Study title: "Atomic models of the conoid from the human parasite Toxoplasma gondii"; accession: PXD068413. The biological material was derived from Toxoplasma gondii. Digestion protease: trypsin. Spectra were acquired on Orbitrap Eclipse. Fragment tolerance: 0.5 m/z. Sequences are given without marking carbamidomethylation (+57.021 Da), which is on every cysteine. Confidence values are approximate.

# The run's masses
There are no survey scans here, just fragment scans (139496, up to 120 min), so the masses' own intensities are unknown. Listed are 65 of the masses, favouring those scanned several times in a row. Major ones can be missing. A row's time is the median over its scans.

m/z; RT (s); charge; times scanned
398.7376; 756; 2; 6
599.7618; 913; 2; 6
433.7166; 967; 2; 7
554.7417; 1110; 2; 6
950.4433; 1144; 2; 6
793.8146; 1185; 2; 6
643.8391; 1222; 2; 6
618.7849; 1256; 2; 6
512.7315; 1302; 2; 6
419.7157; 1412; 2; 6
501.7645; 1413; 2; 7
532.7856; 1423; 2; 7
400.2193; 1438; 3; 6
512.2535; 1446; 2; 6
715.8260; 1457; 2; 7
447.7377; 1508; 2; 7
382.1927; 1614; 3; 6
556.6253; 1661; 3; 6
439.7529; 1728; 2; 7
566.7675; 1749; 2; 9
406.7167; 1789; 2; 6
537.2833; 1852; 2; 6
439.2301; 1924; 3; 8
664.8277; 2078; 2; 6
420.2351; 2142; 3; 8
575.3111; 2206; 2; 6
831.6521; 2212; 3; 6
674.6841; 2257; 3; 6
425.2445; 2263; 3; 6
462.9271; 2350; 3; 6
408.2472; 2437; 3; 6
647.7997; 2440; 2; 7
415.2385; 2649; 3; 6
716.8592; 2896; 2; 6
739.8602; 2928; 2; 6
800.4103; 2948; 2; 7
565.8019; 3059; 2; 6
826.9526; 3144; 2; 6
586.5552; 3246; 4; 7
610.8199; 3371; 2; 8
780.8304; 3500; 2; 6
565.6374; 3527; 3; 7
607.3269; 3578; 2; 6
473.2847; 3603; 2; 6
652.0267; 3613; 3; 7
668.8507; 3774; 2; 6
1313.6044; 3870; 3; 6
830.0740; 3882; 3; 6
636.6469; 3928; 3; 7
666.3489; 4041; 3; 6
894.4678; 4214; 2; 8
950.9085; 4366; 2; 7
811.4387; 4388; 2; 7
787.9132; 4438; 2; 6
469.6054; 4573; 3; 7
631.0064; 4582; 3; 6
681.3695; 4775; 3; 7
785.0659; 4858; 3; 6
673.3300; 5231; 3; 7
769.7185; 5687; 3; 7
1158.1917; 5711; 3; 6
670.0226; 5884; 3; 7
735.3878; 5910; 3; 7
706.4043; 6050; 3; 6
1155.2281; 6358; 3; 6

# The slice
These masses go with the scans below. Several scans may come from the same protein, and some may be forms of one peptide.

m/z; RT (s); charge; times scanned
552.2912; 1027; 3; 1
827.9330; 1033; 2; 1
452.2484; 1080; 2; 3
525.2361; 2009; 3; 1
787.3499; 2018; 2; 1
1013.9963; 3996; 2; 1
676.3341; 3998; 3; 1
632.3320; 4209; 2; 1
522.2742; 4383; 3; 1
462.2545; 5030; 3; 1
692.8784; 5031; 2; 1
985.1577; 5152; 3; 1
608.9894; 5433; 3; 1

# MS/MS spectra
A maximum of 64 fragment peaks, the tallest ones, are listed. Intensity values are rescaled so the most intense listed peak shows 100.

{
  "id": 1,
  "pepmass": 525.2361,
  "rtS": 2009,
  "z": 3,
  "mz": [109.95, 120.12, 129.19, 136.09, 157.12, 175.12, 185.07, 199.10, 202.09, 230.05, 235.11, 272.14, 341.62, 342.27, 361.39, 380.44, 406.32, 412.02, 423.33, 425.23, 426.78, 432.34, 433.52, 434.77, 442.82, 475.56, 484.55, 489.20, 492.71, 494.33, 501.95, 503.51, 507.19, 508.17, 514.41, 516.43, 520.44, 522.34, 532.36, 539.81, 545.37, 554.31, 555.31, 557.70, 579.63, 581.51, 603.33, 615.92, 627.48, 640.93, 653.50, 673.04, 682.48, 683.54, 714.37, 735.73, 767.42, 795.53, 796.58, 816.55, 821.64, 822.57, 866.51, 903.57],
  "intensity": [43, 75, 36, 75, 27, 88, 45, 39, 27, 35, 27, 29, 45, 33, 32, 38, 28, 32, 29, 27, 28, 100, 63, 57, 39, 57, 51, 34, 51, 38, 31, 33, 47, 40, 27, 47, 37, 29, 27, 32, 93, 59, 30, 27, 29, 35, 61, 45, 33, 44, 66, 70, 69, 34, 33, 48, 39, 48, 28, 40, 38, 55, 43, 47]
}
Best match: NDDDM(ox)TALHLAADR (confident, 99%)
Source protein: Ankyrin repeat-containing protein (TGME49_234510, S8EWL9)
Matched peaks:
y1-H2O	157.12
y1	175.12
a2	202.09
b2	230.05
y2-H2O	272.14
y3	361.39
y4	432.34
y9++	484.55
y5	545.37
y10++	557.70
y12++	673.04
y6	682.48
y6 isotope	683.54
y7	795.53
y7 isotope	796.58
y8	866.51

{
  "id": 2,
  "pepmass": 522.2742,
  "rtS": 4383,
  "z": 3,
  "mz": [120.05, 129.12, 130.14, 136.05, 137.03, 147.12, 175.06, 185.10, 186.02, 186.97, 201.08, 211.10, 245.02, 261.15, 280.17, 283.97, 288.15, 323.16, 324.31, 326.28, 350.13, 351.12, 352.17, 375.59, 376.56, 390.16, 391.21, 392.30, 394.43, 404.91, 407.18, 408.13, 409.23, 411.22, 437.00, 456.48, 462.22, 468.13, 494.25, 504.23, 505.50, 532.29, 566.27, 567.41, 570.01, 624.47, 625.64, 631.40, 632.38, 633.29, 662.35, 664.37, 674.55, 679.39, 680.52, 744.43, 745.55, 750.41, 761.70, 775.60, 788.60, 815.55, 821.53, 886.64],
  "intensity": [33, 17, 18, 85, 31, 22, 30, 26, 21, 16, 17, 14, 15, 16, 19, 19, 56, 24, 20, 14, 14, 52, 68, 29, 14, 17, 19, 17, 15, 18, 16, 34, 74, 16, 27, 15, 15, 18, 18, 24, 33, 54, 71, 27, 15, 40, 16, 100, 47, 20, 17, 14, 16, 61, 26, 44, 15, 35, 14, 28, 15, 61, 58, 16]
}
Best match: HAANGDLAAIVEDLR (confident, 99%)
Source protein: Ankyrin repeat-containing protein (TGME49_234510, S8EWL9)
Matched peaks:
y1	175.06
b3	280.17
y2	288.15
y7++	408.13
b9++	411.22
b10++	468.13
y4	532.29
b6	566.27
b6 isotope	567.41
y5	631.40
y5 isotope	632.38
b7	679.39
b7 isotope	680.52
y6	744.43
y6 isotope	745.55
b8	750.41
y7	815.55
b9	821.53
y8	886.64

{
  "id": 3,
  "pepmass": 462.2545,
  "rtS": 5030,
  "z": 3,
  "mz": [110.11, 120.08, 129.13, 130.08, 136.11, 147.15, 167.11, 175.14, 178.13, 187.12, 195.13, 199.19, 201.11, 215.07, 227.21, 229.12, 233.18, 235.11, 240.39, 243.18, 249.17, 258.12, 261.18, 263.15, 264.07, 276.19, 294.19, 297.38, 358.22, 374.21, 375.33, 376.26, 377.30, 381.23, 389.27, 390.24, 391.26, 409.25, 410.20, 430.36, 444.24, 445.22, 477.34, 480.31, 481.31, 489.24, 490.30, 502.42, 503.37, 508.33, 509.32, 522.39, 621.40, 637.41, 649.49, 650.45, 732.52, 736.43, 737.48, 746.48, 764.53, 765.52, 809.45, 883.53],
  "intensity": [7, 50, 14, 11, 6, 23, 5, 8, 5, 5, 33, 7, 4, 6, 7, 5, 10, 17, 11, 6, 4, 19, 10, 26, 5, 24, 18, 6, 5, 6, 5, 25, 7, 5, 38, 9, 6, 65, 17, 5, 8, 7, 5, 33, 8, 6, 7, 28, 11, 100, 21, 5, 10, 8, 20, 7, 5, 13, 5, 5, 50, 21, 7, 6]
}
Best match: GHVDVIDFLLEK (confident, 99%)
Source protein: Ankyrin repeat-containing protein (TGME49_234510, S8EWL9)
Matched peaks:
Imm-H	110.11
Imm-F	120.08
y1-H2O	129.13
y1	147.15
a2	167.11
b2	195.13
y2-H2O	258.12
y2	276.19
b3	294.19
a4	381.23
y3	389.27
y3 isotope	390.24
b4	409.25
b4 isotope	410.20
y7-H2O++	430.36
y4	502.42
y4 isotope	503.37
b5	508.33
b5 isotope	509.32
b6	621.40
y5	649.49
y5 isotope	650.45
b7	736.43
b7 isotope	737.48
y6-H2O	746.48
y6	764.53
y6 isotope	765.52
b8	883.53

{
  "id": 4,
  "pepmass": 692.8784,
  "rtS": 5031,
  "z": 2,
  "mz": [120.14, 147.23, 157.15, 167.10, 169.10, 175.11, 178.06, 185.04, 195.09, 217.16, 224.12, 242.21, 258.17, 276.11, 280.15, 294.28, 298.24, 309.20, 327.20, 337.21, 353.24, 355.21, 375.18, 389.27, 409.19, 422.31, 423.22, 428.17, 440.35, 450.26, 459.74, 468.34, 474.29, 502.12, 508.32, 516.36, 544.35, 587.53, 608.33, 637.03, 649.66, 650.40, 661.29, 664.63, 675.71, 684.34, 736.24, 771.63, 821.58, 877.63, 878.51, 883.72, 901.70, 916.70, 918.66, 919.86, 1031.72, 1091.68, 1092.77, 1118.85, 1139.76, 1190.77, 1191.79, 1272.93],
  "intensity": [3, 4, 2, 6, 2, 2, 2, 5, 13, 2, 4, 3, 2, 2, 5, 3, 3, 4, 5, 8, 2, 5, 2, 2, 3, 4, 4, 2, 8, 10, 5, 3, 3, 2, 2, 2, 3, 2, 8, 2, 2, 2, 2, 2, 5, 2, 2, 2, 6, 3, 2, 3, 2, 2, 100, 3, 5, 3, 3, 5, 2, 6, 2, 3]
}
Same neutral mass as scan 3, in a different charge state and at about the same time. Recurring here: that scan's b2, b3, b4, b5, y1, y3 and y5.
Best match: GHVDVIDFLLEK (confident, 99%)
Source protein: Ankyrin repeat-containing protein (TGME49_234510, S8EWL9)
Matched peaks:
Imm-F	120.14
y1	147.23
a2	167.10
b2	195.09
b3	294.28
y3	389.27
b4	409.19
b5	508.32
y5	649.66
y7	877.63
y7 isotope	878.51
y10	1190.77
y10 isotope	1191.79

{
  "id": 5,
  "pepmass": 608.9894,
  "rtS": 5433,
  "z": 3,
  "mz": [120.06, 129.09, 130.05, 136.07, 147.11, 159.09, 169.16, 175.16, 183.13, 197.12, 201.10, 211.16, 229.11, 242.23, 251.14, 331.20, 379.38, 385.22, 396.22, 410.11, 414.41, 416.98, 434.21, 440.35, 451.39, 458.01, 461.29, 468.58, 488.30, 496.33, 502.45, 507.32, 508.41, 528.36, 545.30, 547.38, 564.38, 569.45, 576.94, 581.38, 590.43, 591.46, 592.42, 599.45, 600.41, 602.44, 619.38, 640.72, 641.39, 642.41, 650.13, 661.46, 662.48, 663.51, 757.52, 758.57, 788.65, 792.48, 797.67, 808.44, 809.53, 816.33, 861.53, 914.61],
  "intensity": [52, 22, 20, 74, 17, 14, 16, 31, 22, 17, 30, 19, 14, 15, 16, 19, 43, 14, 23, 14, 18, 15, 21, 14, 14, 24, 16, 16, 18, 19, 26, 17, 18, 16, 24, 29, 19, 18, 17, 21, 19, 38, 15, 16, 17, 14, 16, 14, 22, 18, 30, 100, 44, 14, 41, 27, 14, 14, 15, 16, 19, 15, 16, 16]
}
Best match: YSYLPPATASLPIFER (confident, 99%)
Source protein: Memo family protein (TGME49_227840, A0A125YPK9)
Matched peaks:
Imm-F	120.06
Imm-Y	136.07
y1	175.16
b2	251.14
b3-H2O	396.22
b3	414.41
y3-NH3	434.21
y3	451.39
y4-NH3	547.38
y4	564.38
y12++	650.13
y5	661.46
y5 isotope	662.48
y6-NH3	757.52
b7	792.48
y7	861.53

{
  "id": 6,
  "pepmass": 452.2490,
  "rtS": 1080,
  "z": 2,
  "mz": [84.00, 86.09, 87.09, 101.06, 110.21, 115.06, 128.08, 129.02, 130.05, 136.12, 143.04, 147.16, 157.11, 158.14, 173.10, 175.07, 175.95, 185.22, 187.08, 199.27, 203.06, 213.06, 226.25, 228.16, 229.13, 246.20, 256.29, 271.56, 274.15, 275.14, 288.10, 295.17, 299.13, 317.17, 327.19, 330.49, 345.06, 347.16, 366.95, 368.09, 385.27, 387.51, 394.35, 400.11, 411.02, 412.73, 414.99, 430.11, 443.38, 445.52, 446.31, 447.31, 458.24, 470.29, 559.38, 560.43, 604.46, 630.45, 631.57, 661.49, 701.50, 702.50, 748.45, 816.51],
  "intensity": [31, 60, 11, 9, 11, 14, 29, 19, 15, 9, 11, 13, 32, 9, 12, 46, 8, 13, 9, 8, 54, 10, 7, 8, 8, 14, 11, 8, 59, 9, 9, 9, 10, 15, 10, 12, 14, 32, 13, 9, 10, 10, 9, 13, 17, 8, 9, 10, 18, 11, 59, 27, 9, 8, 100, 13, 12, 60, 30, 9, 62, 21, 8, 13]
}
Best match: SDAALVTAR (confident, 99%)
Source protein: Ankyrin repeat-containing protein (TGME49_234510, S8EWL9)
Matched peaks:
Imm-L/I	86.09
y1-H2O	157.11
a2 or y1	175.07
b2	203.06
y2-H2O	228.16
y2-NH3	229.13
y2	246.20
b3	274.15
b4-H2O	327.19
y3	347.16
precursor-H2O++	443.38
y4	446.31
b5	458.24
y5	559.38
y5 isotope	560.43
y6	630.45
y6 isotope	631.57
y7	701.50
y7 isotope	702.50
y8	816.51

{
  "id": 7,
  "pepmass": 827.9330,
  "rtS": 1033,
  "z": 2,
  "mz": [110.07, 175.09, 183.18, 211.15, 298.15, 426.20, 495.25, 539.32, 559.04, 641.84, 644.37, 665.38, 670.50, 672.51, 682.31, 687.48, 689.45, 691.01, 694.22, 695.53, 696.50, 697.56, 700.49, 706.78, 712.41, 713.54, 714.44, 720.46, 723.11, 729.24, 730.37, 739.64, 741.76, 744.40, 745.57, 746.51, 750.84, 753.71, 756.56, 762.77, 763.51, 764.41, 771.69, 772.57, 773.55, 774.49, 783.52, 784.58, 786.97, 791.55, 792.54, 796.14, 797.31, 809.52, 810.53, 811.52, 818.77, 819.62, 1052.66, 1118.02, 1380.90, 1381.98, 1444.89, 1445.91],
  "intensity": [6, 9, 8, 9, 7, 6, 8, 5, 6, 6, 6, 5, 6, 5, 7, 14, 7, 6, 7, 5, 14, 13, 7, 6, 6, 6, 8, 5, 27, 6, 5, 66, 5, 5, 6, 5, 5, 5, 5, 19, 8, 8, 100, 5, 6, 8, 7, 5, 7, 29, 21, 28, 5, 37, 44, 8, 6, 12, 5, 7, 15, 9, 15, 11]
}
Best match: IPPSGSPM(ox)GKPQSSLR (possible, 60%)
Source protein: Ankyrin repeat-containing protein (TGME49_234510, S8EWL9), if the peptide is right
Matched peaks:
y1	175.09
a2	183.18
b2	211.15
b6	539.32
y10++	559.04
y6-NH3	670.50
y6	687.48
y14++	723.11
y15++	771.69
b8	783.52
y14	1444.89
y14 isotope	1445.91

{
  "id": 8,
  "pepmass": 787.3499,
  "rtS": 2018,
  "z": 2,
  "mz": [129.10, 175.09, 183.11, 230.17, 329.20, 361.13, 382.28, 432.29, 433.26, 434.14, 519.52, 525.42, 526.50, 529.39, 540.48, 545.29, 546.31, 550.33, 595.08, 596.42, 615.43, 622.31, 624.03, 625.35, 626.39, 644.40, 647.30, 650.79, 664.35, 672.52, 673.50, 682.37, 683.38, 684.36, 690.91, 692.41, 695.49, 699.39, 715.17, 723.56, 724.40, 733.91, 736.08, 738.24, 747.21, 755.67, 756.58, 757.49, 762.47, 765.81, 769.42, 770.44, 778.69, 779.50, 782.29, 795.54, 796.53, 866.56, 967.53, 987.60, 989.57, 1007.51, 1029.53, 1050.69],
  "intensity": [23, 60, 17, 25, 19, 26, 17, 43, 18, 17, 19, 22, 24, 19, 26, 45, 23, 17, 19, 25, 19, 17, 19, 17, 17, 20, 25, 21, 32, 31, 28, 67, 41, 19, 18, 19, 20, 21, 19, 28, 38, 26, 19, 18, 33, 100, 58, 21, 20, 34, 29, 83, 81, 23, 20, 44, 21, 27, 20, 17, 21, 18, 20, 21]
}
Same neutral mass as scan 1, in a different charge state and at about the same time. The peaks in common include that scan's b2, y1, y3, y4, y5, y6, y7 and y8.
Best match: NDDDM(ox)TALHLAADR (confident, 99%)
Source protein: Ankyrin repeat-containing protein (TGME49_234510, S8EWL9)
Matched peaks:
y1	175.09
b2	230.17
y3	361.13
y4	432.29
y5	545.29
y11++	615.43
y6	682.37
precursor-H2O++	778.69
y7	795.54
y7 isotope	796.53
y8	866.56
y9	967.53
b9	1029.53

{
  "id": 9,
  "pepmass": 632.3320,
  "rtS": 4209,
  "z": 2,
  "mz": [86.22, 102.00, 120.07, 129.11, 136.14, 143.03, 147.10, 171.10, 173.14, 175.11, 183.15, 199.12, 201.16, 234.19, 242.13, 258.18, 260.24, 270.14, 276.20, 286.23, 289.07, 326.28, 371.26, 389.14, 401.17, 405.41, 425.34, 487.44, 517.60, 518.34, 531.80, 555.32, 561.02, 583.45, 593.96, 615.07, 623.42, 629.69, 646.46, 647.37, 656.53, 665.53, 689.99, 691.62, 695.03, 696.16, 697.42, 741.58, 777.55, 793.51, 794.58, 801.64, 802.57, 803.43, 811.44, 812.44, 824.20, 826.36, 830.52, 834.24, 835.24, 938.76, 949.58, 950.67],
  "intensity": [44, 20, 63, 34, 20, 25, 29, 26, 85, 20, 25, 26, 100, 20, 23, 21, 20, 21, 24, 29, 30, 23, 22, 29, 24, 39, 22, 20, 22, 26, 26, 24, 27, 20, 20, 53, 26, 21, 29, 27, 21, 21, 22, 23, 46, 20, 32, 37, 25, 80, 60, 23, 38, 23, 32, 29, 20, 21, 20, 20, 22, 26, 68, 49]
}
Best match: no peptide assigned

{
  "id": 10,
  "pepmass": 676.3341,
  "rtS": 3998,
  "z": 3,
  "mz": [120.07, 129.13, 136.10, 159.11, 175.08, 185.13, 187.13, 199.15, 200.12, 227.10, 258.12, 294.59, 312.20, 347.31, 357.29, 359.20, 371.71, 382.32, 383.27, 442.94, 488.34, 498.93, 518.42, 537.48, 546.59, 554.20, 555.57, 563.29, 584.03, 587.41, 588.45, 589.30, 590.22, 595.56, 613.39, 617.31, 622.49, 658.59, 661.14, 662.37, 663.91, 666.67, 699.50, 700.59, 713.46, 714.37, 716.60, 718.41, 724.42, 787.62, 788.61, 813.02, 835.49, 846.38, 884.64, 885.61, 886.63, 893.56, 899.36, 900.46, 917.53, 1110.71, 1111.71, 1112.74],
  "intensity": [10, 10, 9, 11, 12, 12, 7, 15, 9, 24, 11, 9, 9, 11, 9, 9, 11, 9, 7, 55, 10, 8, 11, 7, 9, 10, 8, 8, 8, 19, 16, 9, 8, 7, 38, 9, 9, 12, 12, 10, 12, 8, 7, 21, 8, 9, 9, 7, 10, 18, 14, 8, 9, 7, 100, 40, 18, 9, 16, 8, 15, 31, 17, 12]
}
Best match: QATVGNCADPEPSIVELAR (confident, 99%)
Source protein: Ankyrin repeat-containing protein (TGME49_234510, S8EWL9)
Matched peaks:
y1	175.08
y3	359.20
b4-H2O	382.32
y8++	442.94
y4	488.34
b11-H2O++	563.29
y5	587.41
y11++	613.39
y6	700.59
b7-H2O	713.46
b7-NH3	714.37
y7	787.62
y8	884.64
y8 isotope	885.61
b9	917.53
y10	1110.71
y10 isotope	1111.71

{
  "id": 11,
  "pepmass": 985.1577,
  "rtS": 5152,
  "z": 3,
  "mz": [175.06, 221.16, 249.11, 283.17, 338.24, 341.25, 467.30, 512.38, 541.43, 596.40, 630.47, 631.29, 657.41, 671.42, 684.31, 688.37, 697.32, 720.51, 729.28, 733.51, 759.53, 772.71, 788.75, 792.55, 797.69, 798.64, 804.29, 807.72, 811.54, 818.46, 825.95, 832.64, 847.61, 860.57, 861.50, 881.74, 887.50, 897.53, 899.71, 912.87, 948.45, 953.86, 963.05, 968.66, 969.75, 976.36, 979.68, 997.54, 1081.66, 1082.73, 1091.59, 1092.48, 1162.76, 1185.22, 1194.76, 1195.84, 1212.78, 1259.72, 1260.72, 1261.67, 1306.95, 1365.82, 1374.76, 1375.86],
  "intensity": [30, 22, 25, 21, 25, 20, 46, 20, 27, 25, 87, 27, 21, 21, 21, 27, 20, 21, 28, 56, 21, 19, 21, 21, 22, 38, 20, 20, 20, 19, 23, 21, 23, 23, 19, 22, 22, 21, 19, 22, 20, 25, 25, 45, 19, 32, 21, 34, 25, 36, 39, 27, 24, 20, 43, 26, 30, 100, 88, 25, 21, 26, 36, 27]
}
Best match: IGILDKEGAALIEQQDPAGFQEYYER (confident, 99%)
Source protein: Memo family protein (TGME49_227840, A0A125YPK9)
Matched peaks:
y1	175.06
y3	467.30
b5	512.38
b11++	541.43
y4	630.47
y4 isotope	631.29
y5	759.53
y6	887.50
b9	897.53
b10	968.66
b10 isotope	969.75
b11	1081.66
y8	1091.59
y8 isotope	1092.48
y9 or b22++	1162.76
b12	1194.76
b12 isotope	1195.84
y21-H2O++	1212.78
y10	1259.72
y10 isotope	1260.72
y11	1374.76
y11 isotope	1375.86

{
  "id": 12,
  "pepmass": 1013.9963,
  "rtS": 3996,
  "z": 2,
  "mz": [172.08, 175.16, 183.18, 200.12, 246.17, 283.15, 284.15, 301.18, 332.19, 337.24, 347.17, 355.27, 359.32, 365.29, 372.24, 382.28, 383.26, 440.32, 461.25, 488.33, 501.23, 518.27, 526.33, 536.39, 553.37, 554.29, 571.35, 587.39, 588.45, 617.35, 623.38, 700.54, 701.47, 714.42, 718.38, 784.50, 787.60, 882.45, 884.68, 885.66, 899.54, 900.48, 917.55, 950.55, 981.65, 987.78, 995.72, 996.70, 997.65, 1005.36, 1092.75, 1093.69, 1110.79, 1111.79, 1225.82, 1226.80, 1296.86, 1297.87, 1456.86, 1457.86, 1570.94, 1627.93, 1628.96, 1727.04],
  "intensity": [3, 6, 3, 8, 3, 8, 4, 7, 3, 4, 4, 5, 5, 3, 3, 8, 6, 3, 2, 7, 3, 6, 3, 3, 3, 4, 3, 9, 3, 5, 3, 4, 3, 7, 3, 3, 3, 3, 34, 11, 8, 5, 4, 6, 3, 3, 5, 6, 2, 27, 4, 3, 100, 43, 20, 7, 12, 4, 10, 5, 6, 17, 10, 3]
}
Same neutral mass as scan 10, at another charge and at about the same time. Shared peaks include that scan's y1, y3, y4, y5, y6, y7, y8 and y10.
Best match: QATVGNCADPEPSIVELAR (confident, 99%)
Source protein: Ankyrin repeat-containing protein (TGME49_234510, S8EWL9)
Matched peaks:
y1	175.16
b2-NH3	183.18
b2	200.12
y2	246.17
b3-H2O	283.15
b3	301.18
y3	359.32
b4-H2O	382.28
b5-NH3	440.32
y4	488.33
b6-H2O	553.37
b6-NH3	554.29
b6	571.35
y5	587.39
y5 isotope	588.45
y6	700.54
b7-NH3	714.42
b8-H2O	784.50
y7	787.60
y8	884.68
y8 isotope	885.66
b9-H2O	899.54
b9	917.55
y9-H2O	995.72
precursor-H2O++	1005.36
y10-H2O	1092.75
y10	1110.79
y10 isotope	1111.79
y11	1225.82
y11 isotope	1226.80
y12	1296.86
y12 isotope	1297.87
y13	1456.86
y13 isotope	1457.86
y14	1570.94
y15	1627.93
y15 isotope	1628.96
y16	1727.04

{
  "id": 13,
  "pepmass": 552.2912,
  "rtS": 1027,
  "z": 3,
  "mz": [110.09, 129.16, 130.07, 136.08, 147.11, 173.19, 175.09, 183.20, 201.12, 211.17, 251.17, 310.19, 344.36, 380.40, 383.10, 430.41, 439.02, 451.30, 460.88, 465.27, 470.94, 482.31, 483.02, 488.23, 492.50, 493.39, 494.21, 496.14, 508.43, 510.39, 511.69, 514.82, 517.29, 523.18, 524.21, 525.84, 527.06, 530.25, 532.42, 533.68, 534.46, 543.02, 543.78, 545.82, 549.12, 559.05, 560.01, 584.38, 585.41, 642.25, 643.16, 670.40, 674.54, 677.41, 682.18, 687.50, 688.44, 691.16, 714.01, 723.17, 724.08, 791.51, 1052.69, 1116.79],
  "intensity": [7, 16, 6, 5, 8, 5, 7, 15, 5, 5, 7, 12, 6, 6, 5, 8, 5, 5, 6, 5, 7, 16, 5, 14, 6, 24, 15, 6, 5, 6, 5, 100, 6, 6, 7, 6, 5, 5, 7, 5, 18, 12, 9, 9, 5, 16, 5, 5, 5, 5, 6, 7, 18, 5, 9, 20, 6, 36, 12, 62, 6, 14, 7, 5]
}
Best match: IPPSGSPM(ox)GKPQSSLR (likely, 75%)
Source protein: Ankyrin repeat-containing protein (TGME49_234510, S8EWL9), if the peptide is right
Matched peaks:
y1	175.09
a2	183.20
b2	211.17
y14+++	482.31
y9++	510.39
y15+++	514.82
y10++	559.05
y6-NH3	670.40
y13++	674.54
y6	687.50
y6 isotope	688.44
y14-H2O++	714.01
y14++	723.17

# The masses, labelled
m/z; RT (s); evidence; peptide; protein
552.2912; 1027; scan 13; IPPSGSPM(ox)GKPQSSLR (uncertain); Ankyrin repeat-containing protein (S8EWL9), if the peptide is right
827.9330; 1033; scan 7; IPPSGSPM(ox)GKPQSSLR (uncertain); Ankyrin repeat-containing protein (S8EWL9), if the peptide is right
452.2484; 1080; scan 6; SDAALVTAR; Ankyrin repeat-containing protein (S8EWL9)
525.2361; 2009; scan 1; NDDDM(ox)TALHLAADR; Ankyrin repeat-containing protein (S8EWL9)
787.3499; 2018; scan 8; NDDDM(ox)TALHLAADR; Ankyrin repeat-containing protein (S8EWL9)
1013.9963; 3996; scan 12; QATVGNCADPEPSIVELAR; Ankyrin repeat-containing protein (S8EWL9)
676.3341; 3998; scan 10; QATVGNCADPEPSIVELAR; Ankyrin repeat-containing protein (S8EWL9)
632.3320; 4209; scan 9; unknown; -
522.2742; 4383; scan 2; HAANGDLAAIVEDLR; Ankyrin repeat-containing protein (S8EWL9)
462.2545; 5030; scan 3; GHVDVIDFLLEK; Ankyrin repeat-containing protein (S8EWL9)
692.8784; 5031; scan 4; GHVDVIDFLLEK; Ankyrin repeat-containing protein (S8EWL9)
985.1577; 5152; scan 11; IGILDKEGAALIEQQDPAGFQEYYER; Memo family protein (A0A125YPK9)
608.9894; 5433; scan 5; YSYLPPATASLPIFER; Memo family protein (A0A125YPK9)

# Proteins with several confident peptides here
- Scans 1, 2, 3, 4, 6, 8, 10 and 12: 5 peptides of Ankyrin repeat-containing protein (TGME49_234510, S8EWL9). These scans cover residues 98-116 and 193-242 of its 311 residues. Scans 7 and 13 may belong here too.
- Scans 5 and 11: 2 peptides of Memo family protein (TGME49_227840, A0A125YPK9). These scans cover residues 195-236 of its 302 residues.